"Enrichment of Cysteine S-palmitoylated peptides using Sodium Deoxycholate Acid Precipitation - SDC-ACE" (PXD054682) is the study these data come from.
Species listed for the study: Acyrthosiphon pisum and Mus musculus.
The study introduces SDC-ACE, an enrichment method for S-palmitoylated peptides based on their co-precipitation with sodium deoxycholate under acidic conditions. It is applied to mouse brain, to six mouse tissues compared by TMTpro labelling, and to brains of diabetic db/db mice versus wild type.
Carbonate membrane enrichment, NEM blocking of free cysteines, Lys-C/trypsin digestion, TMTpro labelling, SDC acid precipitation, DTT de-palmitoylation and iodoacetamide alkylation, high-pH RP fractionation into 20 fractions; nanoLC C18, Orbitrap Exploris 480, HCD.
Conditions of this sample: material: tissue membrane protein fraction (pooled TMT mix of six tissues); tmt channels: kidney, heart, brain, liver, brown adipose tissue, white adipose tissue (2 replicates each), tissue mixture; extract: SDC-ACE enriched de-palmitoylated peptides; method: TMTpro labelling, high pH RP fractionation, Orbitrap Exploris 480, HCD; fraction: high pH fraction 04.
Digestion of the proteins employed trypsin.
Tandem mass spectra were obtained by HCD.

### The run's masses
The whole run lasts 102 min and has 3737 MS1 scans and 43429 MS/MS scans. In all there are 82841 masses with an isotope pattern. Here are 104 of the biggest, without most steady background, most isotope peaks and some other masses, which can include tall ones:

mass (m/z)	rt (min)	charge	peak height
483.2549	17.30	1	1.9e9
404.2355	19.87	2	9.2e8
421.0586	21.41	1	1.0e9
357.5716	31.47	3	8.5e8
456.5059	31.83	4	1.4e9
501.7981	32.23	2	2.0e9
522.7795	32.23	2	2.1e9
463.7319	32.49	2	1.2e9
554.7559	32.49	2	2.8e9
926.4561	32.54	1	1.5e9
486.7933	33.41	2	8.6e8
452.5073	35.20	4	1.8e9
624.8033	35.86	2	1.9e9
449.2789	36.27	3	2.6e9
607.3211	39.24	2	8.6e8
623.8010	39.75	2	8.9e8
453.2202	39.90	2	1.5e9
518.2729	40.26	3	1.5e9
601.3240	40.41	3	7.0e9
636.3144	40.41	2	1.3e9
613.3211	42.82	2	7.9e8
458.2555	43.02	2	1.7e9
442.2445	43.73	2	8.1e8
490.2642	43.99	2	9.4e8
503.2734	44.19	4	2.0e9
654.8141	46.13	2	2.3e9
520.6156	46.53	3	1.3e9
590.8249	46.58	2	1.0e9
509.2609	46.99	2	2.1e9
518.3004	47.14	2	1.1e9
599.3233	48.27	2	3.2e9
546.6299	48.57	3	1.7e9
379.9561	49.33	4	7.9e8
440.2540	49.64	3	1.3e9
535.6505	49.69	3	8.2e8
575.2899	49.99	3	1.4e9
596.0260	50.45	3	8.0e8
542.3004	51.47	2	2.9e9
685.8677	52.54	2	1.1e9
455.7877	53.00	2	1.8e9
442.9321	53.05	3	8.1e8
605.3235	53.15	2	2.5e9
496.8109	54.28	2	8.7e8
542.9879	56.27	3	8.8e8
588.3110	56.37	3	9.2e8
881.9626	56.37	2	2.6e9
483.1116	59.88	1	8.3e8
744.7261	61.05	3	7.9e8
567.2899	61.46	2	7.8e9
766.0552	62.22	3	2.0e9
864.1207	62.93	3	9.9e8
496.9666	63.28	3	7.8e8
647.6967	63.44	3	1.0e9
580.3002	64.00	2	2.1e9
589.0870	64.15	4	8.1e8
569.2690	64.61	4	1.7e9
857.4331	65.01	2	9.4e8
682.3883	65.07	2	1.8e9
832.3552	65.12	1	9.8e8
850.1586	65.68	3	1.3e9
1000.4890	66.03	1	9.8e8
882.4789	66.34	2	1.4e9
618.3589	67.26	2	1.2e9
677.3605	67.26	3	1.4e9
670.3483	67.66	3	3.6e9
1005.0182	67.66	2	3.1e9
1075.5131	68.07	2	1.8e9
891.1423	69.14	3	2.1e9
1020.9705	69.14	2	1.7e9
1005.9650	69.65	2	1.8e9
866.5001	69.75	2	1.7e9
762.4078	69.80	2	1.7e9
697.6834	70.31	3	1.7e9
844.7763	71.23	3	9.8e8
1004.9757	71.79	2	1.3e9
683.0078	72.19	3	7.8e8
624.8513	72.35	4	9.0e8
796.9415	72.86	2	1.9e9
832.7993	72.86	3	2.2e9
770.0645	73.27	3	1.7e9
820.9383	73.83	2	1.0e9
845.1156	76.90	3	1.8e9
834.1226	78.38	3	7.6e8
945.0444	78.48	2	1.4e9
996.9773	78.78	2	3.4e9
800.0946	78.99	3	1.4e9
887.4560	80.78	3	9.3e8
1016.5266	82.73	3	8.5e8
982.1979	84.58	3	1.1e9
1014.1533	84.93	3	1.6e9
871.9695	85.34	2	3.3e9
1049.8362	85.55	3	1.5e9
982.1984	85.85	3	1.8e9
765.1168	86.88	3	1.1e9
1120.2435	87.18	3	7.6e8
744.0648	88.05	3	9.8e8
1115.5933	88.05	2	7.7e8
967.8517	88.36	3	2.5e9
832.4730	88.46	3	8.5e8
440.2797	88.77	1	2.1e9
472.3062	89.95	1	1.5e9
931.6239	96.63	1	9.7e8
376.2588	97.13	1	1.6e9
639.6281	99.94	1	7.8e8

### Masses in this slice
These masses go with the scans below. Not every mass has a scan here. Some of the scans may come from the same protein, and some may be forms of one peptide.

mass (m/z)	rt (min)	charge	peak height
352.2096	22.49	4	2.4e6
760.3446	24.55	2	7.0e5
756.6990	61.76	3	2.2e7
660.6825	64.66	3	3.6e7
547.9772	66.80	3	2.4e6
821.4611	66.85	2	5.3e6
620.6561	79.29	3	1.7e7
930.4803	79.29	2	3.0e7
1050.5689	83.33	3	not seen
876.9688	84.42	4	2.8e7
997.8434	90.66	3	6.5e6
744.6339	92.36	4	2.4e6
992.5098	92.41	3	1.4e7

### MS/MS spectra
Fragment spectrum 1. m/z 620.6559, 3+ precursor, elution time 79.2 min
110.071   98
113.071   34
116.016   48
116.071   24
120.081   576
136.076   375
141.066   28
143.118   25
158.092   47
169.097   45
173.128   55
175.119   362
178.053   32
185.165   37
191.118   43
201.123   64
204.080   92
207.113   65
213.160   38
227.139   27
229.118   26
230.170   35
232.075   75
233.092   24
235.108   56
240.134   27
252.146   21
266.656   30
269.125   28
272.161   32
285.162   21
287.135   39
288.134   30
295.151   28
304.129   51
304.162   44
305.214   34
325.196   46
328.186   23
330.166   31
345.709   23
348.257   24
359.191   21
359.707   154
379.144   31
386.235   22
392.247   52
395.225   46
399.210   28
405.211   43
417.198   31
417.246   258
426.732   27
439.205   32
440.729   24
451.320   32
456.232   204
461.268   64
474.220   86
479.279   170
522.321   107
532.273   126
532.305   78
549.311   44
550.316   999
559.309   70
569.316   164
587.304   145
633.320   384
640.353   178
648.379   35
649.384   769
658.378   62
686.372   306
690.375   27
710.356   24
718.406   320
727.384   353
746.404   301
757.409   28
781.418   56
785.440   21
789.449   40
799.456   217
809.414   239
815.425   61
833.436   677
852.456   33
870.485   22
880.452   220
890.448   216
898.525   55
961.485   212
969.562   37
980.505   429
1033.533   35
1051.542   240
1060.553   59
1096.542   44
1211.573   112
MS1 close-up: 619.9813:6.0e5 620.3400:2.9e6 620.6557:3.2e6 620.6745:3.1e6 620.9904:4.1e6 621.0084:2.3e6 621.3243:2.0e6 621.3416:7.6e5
Best candidate: [+304.2071]-SSAVC[+57.0215]AFSLTDIER
Confidence in the match: high, 99%
Protein: Semaphorin-4A (Sema4a, Q62178)
Matched peaks: 120.081 imm F, 158.092 y_1-NH3, 173.128 SL-CO internal, 175.119 y_1, 201.123 SL internal, 204.080 C[+57.0215]A-CO internal, 207.113 FS-CO internal, 229.118 DI internal, 232.075 C[+57.0215]A internal, 235.108 FS internal, 287.135 y_2-NH3, 304.162 y_2, 305.214 tag ion, 330.166 LTD internal, 379.144 C[+57.0215]AF internal, 392.247 b_1, 417.198 SLTD internal, 417.246 y_3, 461.268 b_2-H2O, 479.279 b_2, 522.321 a_3, 532.273 y_4, 532.305 b_3-H2O, 550.316 b_3, 633.320 y_5, 649.384 b_4, 746.404 y_6, 781.418 a_5, 809.414 b_5, 815.425 y_7-H2O, 833.436 y_7, 852.456 a_6, 880.452 b_6, 980.505 y_8, 1033.533 y_9-H2O, 1051.542 y_9, 1096.542 b_8-H2O, 1211.573 y_10

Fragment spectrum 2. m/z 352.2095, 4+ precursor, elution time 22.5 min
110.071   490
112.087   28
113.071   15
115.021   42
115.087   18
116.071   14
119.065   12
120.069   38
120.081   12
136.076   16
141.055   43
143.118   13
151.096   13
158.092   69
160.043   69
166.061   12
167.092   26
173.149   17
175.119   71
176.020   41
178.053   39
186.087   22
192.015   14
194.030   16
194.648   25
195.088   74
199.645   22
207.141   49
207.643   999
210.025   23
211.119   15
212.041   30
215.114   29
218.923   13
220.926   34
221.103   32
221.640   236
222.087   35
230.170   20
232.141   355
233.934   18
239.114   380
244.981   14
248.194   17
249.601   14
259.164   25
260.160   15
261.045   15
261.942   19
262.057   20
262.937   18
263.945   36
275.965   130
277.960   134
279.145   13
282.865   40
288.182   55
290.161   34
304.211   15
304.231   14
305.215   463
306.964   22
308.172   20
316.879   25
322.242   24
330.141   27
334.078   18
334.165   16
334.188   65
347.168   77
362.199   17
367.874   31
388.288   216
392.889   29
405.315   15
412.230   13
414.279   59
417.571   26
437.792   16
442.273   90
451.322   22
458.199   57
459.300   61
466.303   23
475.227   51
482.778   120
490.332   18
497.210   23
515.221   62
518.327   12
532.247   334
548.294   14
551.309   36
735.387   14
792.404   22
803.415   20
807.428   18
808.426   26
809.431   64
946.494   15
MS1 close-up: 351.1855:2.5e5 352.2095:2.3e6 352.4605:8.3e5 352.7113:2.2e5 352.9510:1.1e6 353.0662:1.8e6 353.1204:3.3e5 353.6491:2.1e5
Best candidate: [+304.2071]-HK[+304.2071]GQDGR
Confidence in the match: high, 99%
Protein: ATP-dependent (S)-NAD(P)H-hydrate dehydratase (Naxd, Q9CZ42)
Matched peaks: 110.071 imm H, 112.087 imm R-NH3, 158.092 y_1-NH3, 175.119 y_1, 215.114 y_2-NH3, 221.640 b_1 2+, 232.141 y_2, 305.215 tag ion, 330.141 y_3-NH3, 347.168 y_3, 414.279 a_1, 437.792 b_2 2+, 442.273 b_1, 458.199 y_4-NH3, 466.303 b_3 2+, 475.227 y_4, 482.778 y_6 2+, 515.221 y_5-NH3, 532.247 y_5

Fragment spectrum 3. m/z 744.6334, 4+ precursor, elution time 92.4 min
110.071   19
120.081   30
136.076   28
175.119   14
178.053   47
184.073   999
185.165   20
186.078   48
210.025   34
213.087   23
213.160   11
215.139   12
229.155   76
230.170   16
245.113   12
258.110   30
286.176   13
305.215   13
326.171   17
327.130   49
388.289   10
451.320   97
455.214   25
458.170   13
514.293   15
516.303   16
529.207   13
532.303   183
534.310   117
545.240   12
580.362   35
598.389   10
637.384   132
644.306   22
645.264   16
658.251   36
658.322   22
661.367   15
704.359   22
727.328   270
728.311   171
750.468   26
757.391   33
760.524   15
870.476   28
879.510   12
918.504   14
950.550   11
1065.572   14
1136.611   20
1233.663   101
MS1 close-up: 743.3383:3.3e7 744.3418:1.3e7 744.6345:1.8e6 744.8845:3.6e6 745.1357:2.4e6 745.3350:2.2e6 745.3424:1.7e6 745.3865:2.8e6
Best candidate: VIEAC[+57.0215]ALLPDLEMLPGGDMAEIGEK[+304.2071]
Confidence in the match: fairly high, 90%
Protein: ATP-binding cassette sub-family C member 2 (Abcc2, Q8VI47)
Matched peaks: 185.165 a_2, 213.160 b_2, 305.215 tag ion, 451.320 y_1, 580.362 y_2, 637.384 y_3, 644.306 b_6, 704.359 y_11 2+, 750.468 y_4, 757.391 b_7, 870.476 b_8, 879.510 y_5, 950.550 y_6

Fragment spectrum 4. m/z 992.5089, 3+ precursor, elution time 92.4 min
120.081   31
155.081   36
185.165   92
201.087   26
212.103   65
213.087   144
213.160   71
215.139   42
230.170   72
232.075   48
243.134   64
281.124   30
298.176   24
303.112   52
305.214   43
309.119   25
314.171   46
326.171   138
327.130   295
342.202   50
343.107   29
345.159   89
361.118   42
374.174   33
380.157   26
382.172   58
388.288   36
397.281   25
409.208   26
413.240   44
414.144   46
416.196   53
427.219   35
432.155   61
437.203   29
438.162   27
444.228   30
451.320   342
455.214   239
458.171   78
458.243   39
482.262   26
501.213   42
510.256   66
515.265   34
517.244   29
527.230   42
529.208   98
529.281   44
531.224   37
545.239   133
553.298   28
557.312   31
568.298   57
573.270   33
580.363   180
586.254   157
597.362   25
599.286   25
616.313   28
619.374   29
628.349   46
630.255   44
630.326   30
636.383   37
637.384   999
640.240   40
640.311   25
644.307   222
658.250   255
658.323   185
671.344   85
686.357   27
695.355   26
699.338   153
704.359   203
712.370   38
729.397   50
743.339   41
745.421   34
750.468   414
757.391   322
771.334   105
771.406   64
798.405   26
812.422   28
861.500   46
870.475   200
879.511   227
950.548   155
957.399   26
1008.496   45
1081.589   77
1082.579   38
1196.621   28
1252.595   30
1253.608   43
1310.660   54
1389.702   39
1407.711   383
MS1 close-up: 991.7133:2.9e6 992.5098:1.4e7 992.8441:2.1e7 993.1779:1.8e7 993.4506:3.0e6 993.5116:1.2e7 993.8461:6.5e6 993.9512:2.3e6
The same neutral mass as scan 3, at another charge and at about the same time. The peaks in common include that scan's b_8, y_1, y_2, y_3, y_4, y_5, y_6 and y_11 2+.
Best candidate: VIEAC[+57.0215]ALLPDLEMLPGGDMAEIGEK[+304.2071]
Confidence in the match: high, 99%
Protein: ATP-binding cassette sub-family C member 2 (Abcc2, Q8VI47)
Matched peaks: 155.081 PG internal, 185.165 a_2, 201.087 EA internal, 212.103 PGG internal, 213.087 PD internal, 213.160 b_2, 215.139 IE-CO internal, 232.075 AC[+57.0215] internal, 243.134 IE internal, 303.112 AC[+57.0215]A internal, 305.214 tag ion, 314.171 IEA internal, 326.171 LPD internal, 327.130 PGGD internal, 342.202 b_3, 343.107 EAC[+57.0215]-H2O internal, 345.159 C[+57.0215]AL internal, 361.118 EAC[+57.0215] internal, 374.174 LEM internal, 413.240 b_4, 416.196 AC[+57.0215]AL internal, 432.155 EAC[+57.0215]A internal, 451.320 y_1, 455.214 PDLE internal, 458.171 PGGDM internal, 458.243 C[+57.0215]ALL internal, 529.208 PGGDMA internal, 573.270 b_5, 580.363 y_2, 586.254 PDLEM internal, 616.313 a_6, 619.374 y_3-H2O, 637.384 y_3, 644.307 b_6, 695.355 y_11-H2O 2+, 699.338 PDLEML internal, 704.359 y_11 2+, 729.397 a_7, 750.468 y_4, 757.391 b_7, 861.500 y_5-H2O, 870.475 b_8, 879.511 y_5, 950.548 y_6, 1081.589 y_7, 1196.621 y_8, 1310.660 y_10, 1389.702 y_11-H2O, 1407.711 y_11

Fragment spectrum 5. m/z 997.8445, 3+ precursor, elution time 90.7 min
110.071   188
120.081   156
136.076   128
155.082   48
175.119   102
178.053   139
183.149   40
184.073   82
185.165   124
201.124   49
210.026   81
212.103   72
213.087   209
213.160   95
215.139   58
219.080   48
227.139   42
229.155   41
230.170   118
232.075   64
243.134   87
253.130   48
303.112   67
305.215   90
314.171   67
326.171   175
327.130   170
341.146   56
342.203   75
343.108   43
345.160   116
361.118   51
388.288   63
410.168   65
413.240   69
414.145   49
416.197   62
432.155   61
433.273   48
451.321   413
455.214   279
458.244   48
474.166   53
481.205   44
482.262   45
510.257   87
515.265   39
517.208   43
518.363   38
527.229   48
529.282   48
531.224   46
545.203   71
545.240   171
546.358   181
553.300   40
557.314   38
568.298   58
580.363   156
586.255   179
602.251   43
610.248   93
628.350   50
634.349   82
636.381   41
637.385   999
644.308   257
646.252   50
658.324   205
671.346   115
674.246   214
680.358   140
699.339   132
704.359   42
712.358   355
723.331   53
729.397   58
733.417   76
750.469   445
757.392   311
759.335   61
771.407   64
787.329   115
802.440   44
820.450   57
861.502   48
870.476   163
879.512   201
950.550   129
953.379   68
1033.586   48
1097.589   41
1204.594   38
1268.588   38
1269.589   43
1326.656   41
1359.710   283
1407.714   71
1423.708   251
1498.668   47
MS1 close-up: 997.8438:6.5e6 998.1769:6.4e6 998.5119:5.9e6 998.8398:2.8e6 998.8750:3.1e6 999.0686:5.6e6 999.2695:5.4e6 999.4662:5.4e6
Relative to scan 4, the neutral mass is about 16.01 Da heavier. Shared peaks include that scan's b_7, b_8, y_1, y_2, y_3, y_4, y_5 and y_6. Moved by the same mass, divided by the ion's charge: scan 4's y_7 to 1097.589, y_10 to 1326.656, y_11 to 1423.708, y_11 2+ to 712.358.
Best candidate: VIEAC[+57.0215]ALLPDLEMLPGGDM[+15.9949]AEIGEK[+304.2071]
Confidence in the match: high, 98%
Protein: ATP-binding cassette sub-family C member 2 (Abcc2, Q8VI47)
Matched peaks: 185.165 a_2, 212.103 PGG internal, 213.160 b_2, 303.112 AC[+57.0215]A internal, 305.215 tag ion, 314.171 IEA internal, 326.171 LPD internal, 327.130 PGGD internal, 342.203 b_3, 343.108 EAC[+57.0215]-H2O internal, 345.160 C[+57.0215]AL internal, 361.118 EAC[+57.0215] internal, 413.240 b_4, 416.197 AC[+57.0215]AL internal, 432.155 EAC[+57.0215]A internal, 451.321 y_1, 455.214 PDLE internal, 458.244 C[+57.0215]ALL internal, 474.166 PGGDM[+15.9949] internal, 545.203 PGGDM[+15.9949]A internal, 580.363 y_2, 586.255 PDLEM internal, 637.385 y_3, 644.308 b_6, 680.358 y_11-CH4SO 2+, 699.339 PDLEML internal, 712.358 y_11 2+, 729.397 a_7, 750.469 y_4, 757.392 b_7, 861.502 y_5-H2O, 870.476 b_8, 879.512 y_5, 950.550 y_6, 1033.586 y_7-CH4SO, 1097.589 y_7, 1326.656 y_10, 1359.710 y_11-CH4SO, 1423.708 y_11

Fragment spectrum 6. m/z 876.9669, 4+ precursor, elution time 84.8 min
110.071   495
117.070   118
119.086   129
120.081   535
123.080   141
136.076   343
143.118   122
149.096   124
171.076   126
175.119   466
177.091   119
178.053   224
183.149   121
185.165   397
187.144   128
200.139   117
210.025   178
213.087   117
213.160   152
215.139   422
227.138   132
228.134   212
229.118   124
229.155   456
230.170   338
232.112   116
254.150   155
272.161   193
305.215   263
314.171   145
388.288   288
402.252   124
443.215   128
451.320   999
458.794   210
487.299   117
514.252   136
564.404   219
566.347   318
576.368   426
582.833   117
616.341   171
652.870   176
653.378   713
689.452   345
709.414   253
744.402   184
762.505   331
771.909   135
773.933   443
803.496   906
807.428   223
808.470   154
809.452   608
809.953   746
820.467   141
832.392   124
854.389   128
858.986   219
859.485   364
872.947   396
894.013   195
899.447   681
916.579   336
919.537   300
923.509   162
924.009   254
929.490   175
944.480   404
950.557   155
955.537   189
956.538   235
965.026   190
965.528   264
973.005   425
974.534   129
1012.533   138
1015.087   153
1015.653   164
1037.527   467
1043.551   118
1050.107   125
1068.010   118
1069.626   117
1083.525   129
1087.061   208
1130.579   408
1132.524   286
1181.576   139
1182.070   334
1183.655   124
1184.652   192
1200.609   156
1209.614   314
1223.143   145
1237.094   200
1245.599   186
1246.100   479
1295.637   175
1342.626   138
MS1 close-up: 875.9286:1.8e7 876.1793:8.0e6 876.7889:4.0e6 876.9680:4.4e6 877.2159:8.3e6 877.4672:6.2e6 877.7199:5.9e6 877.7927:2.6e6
Best candidate: [+304.2071]-TLGINLVQVETEC[+57.0215]RQSELSVAEQEQALR
Confidence in the match: fairly high, 90%
Protein: Coiled-coil domain-containing protein 22 (Ccdc22, Q9JIG7)
Matched peaks: 175.119 y_1, 305.215 tag ion, 487.299 y_4, 576.368 b_3, 616.341 y_5, 689.452 b_4, 744.402 y_6, 803.496 b_5, 916.579 b_6, 944.480 y_8, 1015.653 b_7, 1043.551 y_9, 1130.579 y_10, 1181.576 y_20 2+, 1182.070 y_20 2+ isotope, 1223.143 b_19-NH3 2+, 1237.094 y_21-NH3 2+, 1245.599 y_21 2+, 1246.100 y_21 2+ isotope

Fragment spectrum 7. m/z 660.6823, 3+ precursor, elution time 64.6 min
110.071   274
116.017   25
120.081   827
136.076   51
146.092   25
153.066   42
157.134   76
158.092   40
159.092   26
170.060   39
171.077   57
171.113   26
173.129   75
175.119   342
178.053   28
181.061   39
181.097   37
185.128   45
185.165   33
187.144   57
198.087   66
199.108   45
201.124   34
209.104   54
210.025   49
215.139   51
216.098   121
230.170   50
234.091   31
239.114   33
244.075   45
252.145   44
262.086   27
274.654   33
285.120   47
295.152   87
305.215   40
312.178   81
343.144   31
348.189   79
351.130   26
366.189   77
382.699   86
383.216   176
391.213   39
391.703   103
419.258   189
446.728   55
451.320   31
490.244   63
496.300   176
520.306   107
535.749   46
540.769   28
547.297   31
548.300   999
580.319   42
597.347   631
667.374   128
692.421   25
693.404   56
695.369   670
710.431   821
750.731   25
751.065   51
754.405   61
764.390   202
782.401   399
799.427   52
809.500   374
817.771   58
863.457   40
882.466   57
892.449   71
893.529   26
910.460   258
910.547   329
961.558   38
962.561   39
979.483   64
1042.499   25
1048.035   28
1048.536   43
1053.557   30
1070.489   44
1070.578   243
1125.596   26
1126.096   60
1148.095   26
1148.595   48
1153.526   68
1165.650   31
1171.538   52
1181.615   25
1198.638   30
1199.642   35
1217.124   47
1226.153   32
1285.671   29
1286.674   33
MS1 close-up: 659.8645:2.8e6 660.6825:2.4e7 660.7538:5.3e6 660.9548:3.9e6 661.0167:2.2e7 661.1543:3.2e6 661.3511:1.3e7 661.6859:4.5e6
Best candidate: [+304.2071]-NEFSQC[+57.0215]TVITIAHR
Confidence in the match: high, 99%
Protein: ATP-binding cassette sub-family C member 2 (Abcc2, Q8VI47)
Matched peaks: 110.071 imm H, 120.081 imm F, 157.134 IA-CO internal, 158.092 y_1-NH3, 173.129 TV-CO internal, 175.119 y_1, 185.128 IA internal, 187.144 IT-CO internal, 198.087 SQ-H2O internal, 201.124 TV internal, 209.104 AH internal, 215.139 IT internal, 216.098 SQ internal, 234.091 C[+57.0215]T-CO internal, 244.075 C[+57.0215]T-H2O internal, 262.086 C[+57.0215]T internal, 295.152 y_2-NH3, 305.215 tag ion, 312.178 y_2, 366.189 y_3-NH3, 383.216 y_3, 419.258 b_1, 496.300 y_4, 520.306 a_2, 548.300 b_2, 580.319 y_5-NH3, 597.347 y_5, 667.374 a_3, 692.421 y_6-H2O, 693.404 y_6-NH3, 695.369 b_3, 710.431 y_6, 754.405 a_4, 764.390 b_4-H2O, 782.401 b_4, 809.500 y_7, 882.466 a_5, 892.449 b_5-H2O, 893.529 y_8-NH3, 910.460 b_5, 910.547 y_8, 1042.499 a_6, 1053.557 y_9-NH3, 1070.489 b_6, 1070.578 y_9, 1153.526 b_7-H2O, 1171.538 b_7, 1181.615 y_10-NH3, 1198.638 y_10, 1199.642 y_10 isotope, 1285.671 y_11, 1286.674 y_11 isotope

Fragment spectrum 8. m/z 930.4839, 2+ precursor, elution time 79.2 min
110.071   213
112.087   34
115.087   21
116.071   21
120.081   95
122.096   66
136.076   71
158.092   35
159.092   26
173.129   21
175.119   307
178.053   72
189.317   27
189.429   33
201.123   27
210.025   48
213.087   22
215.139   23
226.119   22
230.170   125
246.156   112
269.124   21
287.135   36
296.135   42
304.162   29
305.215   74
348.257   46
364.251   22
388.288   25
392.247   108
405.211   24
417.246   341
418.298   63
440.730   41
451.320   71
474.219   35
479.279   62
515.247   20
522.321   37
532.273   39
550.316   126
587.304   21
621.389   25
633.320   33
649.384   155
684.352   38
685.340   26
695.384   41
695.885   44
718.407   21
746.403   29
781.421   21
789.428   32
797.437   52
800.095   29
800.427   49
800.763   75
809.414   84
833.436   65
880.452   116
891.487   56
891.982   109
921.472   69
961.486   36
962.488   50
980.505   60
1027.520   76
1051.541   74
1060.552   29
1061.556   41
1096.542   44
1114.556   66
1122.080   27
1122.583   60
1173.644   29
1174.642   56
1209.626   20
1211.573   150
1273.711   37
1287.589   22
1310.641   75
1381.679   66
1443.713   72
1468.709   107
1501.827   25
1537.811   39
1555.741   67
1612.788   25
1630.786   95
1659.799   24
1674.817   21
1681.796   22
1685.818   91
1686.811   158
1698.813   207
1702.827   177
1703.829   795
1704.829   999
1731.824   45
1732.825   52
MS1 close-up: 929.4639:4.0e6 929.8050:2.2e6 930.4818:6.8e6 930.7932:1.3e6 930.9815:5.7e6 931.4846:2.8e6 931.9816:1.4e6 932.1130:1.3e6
Same neutral mass as scan 1, in a different charge state and at about the same time. The peaks in common include that scan's y_3, y_4, y_5, y_6, y_7, y_8, y_9 and y_10.
Best candidate: [+304.2071]-SSAVC[+57.0215]AFSLTDIER
Confidence in the match: high, 99%
Protein: Semaphorin-4A (Sema4a, Q62178)
Matched peaks: 112.087 imm R-NH3, 120.081 imm F, 158.092 y_1-NH3, 175.119 y_1, 287.135 y_2-NH3, 304.162 y_2, 305.215 tag ion, 364.251 a_1, 392.247 b_1, 417.246 y_3, 479.279 b_2, 515.247 y_4-NH3, 522.321 a_3, 532.273 y_4, 550.316 b_3, 621.389 a_4, 633.320 y_5, 649.384 b_4, 746.403 y_6, 781.421 a_5, 809.414 b_5, 833.436 y_7, 880.452 b_6, 921.472 prec-H2O 2+, 962.488 y_8-H2O, 980.505 y_8, 1027.520 b_7, 1051.541 y_9, 1096.542 b_8-H2O, 1114.556 b_8, 1209.626 b_9-H2O, 1211.573 y_10, 1310.641 y_11, 1381.679 y_12, 1443.713 b_11, 1468.709 y_13

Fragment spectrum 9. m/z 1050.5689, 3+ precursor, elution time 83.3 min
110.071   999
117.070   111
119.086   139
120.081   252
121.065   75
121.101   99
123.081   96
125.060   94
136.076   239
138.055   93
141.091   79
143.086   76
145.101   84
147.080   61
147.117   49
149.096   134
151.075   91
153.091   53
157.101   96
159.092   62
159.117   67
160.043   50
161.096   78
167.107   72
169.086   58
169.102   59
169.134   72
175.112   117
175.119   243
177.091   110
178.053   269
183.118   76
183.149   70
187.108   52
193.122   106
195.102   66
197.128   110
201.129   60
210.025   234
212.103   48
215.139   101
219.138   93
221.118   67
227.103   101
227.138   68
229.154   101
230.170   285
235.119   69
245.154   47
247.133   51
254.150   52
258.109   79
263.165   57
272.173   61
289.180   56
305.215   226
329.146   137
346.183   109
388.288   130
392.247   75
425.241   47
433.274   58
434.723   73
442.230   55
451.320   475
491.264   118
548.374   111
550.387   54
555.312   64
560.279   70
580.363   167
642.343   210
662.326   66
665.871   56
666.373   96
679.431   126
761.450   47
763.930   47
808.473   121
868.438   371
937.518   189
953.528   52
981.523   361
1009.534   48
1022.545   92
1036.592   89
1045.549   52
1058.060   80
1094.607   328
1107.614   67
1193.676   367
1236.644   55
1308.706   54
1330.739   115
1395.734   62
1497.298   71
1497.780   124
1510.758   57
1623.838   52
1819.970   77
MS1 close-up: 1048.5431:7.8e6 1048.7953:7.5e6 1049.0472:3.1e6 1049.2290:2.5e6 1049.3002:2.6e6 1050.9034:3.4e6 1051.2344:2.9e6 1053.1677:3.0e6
Best candidate: [+304.2071]-SYSPELIVHPVLDSSNAVEEVEK[+304.2071]
Confidence in the match: high, 99%
Protein: ATP-dependent (S)-NAD(P)H-hydrate dehydratase (Naxd, Q9CZ42)
Matched peaks: 110.071 imm H, 136.076 imm Y, 169.134 PV-CO internal, 197.128 PV internal, 227.103 PE internal, 235.119 HP internal, 305.215 tag ion, 392.247 b_1, 425.241 PVLD internal, 451.320 y_1, 555.312 b_2, 580.363 y_2, 642.343 b_3, 665.871 b_9 2+, 679.431 y_3, 763.930 b_11 2+, 808.473 y_4, 868.438 b_5, 937.518 y_5, 953.528 a_6, 981.523 b_6, 1036.592 y_6, 1094.607 b_7, 1107.614 y_7, 1193.676 b_8, 1308.706 y_9, 1330.739 b_9, 1395.734 y_10, 1510.758 y_11, 1623.838 y_12, 1819.970 y_14

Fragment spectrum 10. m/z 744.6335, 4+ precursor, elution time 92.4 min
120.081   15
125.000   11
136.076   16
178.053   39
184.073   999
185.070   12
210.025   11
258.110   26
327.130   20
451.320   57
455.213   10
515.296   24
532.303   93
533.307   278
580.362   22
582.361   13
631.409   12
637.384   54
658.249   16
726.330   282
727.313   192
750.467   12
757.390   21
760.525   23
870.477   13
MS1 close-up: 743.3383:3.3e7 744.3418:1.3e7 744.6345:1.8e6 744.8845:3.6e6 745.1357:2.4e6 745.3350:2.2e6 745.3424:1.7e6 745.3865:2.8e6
The same neutral mass as scan 4, at another charge and at about the same time. Recurring here: that scan's b_7, b_8, y_1, y_2, y_3 and y_4.
Best candidate: VIEAC[+57.0215]ALLPDLEMLPGGDMAEIGEK[+304.2071]
Confidence in the match: fairly high, 90%
Protein: ATP-binding cassette sub-family C member 2 (Abcc2, Q8VI47)
Matched peaks: 451.320 y_1, 580.362 y_2, 637.384 y_3, 750.467 y_4, 757.390 b_7, 870.477 b_8

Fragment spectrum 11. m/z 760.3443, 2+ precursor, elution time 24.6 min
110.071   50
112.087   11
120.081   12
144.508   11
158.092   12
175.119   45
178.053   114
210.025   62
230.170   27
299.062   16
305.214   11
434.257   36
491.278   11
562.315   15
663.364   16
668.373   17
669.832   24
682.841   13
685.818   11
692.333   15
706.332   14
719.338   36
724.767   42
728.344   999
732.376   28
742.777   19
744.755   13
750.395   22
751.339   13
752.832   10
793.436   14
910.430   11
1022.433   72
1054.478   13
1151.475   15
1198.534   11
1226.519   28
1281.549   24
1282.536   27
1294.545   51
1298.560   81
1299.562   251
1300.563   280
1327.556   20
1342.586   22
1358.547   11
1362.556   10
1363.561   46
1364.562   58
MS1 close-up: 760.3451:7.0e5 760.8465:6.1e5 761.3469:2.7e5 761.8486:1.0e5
Best candidate: [+304.2071]-EGATSC[+57.0215]SGSGM[+15.9949]R
Confidence in the match: fairly high, 90%
Protein: Zinc finger SWIM domain-containing protein 8 (Zswim8, Q3UHH1)
Matched peaks: 112.087 imm R-NH3, 158.092 y_1-NH3, 175.119 y_1, 305.214 tag ion, 434.257 b_1, 491.278 b_2, 562.315 b_3, 663.364 b_4, 728.344 prec-CH4SO 2+, 750.395 b_5, 751.339 prec-H2O 2+, 910.430 b_6, 1022.433 y_11-CH4SO, 1054.478 b_8, 1198.534 b_10, 1327.556 b_11-H2O

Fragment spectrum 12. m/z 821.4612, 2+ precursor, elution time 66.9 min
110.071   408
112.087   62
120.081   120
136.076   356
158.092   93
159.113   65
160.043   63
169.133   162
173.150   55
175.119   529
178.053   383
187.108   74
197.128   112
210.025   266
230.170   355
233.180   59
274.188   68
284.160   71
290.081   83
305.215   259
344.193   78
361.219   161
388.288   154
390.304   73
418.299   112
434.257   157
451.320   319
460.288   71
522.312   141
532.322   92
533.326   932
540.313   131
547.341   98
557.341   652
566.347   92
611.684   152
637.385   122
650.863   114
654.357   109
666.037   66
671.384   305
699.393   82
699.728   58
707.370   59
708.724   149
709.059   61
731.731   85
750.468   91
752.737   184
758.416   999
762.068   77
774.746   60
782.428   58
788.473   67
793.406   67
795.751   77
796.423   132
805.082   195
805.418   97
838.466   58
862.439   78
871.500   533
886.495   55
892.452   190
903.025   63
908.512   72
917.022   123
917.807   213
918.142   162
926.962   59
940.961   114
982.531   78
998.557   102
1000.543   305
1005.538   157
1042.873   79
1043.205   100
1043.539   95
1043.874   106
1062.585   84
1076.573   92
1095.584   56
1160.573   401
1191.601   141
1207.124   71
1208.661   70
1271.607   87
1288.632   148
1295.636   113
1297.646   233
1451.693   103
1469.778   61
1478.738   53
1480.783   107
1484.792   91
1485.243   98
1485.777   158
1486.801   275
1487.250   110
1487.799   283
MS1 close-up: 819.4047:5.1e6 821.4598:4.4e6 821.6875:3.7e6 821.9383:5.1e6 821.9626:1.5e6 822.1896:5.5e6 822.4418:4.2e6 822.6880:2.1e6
Best candidate: [+304.2071]-ELC[+57.0215]NALADK[+304.2071]
Confidence in the match: fairly high, 90%
Protein: Unconventional myosin-VIIa (Myo7a, P97479)
Matched peaks: 305.215 tag ion, 434.257 b_1, 451.320 y_1, 547.341 b_2, 566.347 y_2, 637.385 y_3, 707.370 b_3, 750.468 y_4, 892.452 b_5, 1005.538 b_6, 1076.573 b_7, 1095.584 y_7, 1191.601 b_8, 1208.661 y_8
Probably co-isolated: [+304.2071]-IDPIK[+304.2071]REDAGEYQC[+57.0215]EISNPVSVR (4+, m/z 821.69): 175.119 y_1, 274.188 y_2, 361.219 y_3, 460.288 y_4, 533.326 b_2, 557.341 y_5, 671.384 y_6, 758.416 y_7, 871.500 y_8, 1000.543 y_9, 1160.573 y_10, 1288.632 y_11, 1451.693 y_12

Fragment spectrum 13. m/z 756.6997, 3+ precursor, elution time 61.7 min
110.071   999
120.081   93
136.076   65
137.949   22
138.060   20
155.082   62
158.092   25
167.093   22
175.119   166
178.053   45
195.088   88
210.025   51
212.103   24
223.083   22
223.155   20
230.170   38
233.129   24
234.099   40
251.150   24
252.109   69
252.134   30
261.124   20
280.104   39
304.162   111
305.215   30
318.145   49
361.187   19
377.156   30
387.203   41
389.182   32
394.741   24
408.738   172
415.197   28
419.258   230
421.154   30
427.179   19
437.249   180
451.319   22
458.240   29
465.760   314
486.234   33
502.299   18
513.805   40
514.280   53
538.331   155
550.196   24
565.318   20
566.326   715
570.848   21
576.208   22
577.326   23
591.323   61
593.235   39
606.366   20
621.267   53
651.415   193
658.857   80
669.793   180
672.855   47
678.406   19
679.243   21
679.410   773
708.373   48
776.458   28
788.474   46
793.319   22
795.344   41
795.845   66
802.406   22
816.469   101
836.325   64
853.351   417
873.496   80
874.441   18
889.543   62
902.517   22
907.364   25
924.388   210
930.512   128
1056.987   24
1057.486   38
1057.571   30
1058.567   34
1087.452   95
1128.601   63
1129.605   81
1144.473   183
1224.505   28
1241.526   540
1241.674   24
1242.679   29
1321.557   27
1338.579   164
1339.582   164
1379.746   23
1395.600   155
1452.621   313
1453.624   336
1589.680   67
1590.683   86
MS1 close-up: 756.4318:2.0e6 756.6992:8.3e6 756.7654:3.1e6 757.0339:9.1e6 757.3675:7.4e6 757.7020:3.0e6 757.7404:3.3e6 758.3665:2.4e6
Best candidate: [+304.2071]-NFIHGGPPGYAPYC[+57.0215]EER
Confidence in the match: high, 99%
Protein: Unconventional myosin-VIIa (Myo7a, P97479)
Matched peaks: 110.071 imm H, 120.081 imm F, 136.076 imm Y, 155.082 GP internal, 158.092 y_1-NH3, 167.093 HG-CO internal, 175.119 y_1, 195.088 HG internal, 212.103 GGP internal, 223.155 IH-CO internal, 233.129 PY-CO internal, 251.150 IH internal, 252.109 HGG internal, 252.134 GPP internal, 261.124 PY internal, 304.162 y_2, 305.215 tag ion, 318.145 PGY internal, 389.182 PGYA internal, 408.738 b_4 2+, 415.197 y_3-H2O, 419.258 b_1, 421.154 PYC[+57.0215] internal, 427.179 y_6 2+, 437.249 b_5 2+, 465.760 b_6 2+, 486.234 PPGYA internal, 514.280 b_7 2+, 538.331 a_2, 550.196 PYC[+57.0215]E internal, 566.326 b_2, 576.208 y_4-NH3, 591.323 b_9 2+, 593.235 y_4, 621.267 y_10 2+, 651.415 a_3, 669.793 y_11 2+, 672.855 b_10 2+, 679.243 PYC[+57.0215]EE internal, 679.410 b_3, 708.373 b_11 2+, 788.474 a_4, 795.344 y_14 2+, 795.845 y_14 2+ isotope, 816.469 b_4, 836.325 y_6-NH3, 853.351 y_6, 873.496 b_5, 902.517 a_6, 907.364 y_7-NH3, 924.388 y_7, 930.512 b_6, 1087.452 y_8, 1144.473 y_9, 1224.505 y_10-NH3, 1241.526 y_10, 1321.557 y_11-NH3, 1338.579 y_11, 1339.582 y_11 isotope, 1395.600 y_12, 1452.621 y_13, 1453.624 y_13 isotope, 1589.680 y_14, 1590.683 y_14 isotope

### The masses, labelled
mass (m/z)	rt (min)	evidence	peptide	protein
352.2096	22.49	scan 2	[+304.2071]-HK[+304.2071]GQDGR	Naxd
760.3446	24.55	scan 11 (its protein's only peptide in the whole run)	[+304.2071]-EGATSC[+57.0215]SGSGM[+15.9949]R	Zswim8 (rests on one peptide)
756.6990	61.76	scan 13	[+304.2071]-NFIHGGPPGYAPYC[+57.0215]EER	Myo7a
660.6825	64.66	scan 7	[+304.2071]-NEFSQC[+57.0215]TVITIAHR	Abcc2
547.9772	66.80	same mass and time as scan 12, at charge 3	[+304.2071]-ELC[+57.0215]NALADK[+304.2071]	Myo7a
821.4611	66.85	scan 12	[+304.2071]-ELC[+57.0215]NALADK[+304.2071]	Myo7a
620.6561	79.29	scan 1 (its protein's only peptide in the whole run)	[+304.2071]-SSAVC[+57.0215]AFSLTDIER	Sema4a (rests on one peptide)
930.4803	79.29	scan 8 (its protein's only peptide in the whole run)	[+304.2071]-SSAVC[+57.0215]AFSLTDIER	Sema4a (rests on one peptide)
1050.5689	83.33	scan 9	[+304.2071]-SYSPELIVHPVLDSSNAVEEVEK[+304.2071]	Naxd
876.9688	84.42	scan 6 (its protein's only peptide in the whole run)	[+304.2071]-TLGINLVQVETEC[+57.0215]RQSELSVAEQEQALR	Ccdc22 (rests on one peptide)
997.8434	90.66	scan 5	VIEAC[+57.0215]ALLPDLEMLPGGDM[+15.9949]AEIGEK[+304.2071]	Abcc2
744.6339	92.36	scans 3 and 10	VIEAC[+57.0215]ALLPDLEMLPGGDMAEIGEK[+304.2071]	Abcc2
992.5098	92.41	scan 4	VIEAC[+57.0215]ALLPDLEMLPGGDMAEIGEK[+304.2071]	Abcc2

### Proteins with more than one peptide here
- Scans 2 and 9: 2 peptides of ATP-dependent (S)-NAD(P)H-hydrate dehydratase (Naxd, Q9CZ42). These scans cover residues 65-71 and 114-136 of its 343 residues.
- Scans 3, 4, 5, 7 and 10: 2 peptides of ATP-binding cassette sub-family C member 2 (Abcc2, Q8VI47). These scans cover residues 731-755 and 1479-1492 of its 1543 residues.
- Scans 12 and 13: 2 peptides of Unconventional myosin-VIIa (Myo7a, P97479). These scans cover residues 1214-1230 and 1282-1290 of its 2215 residues.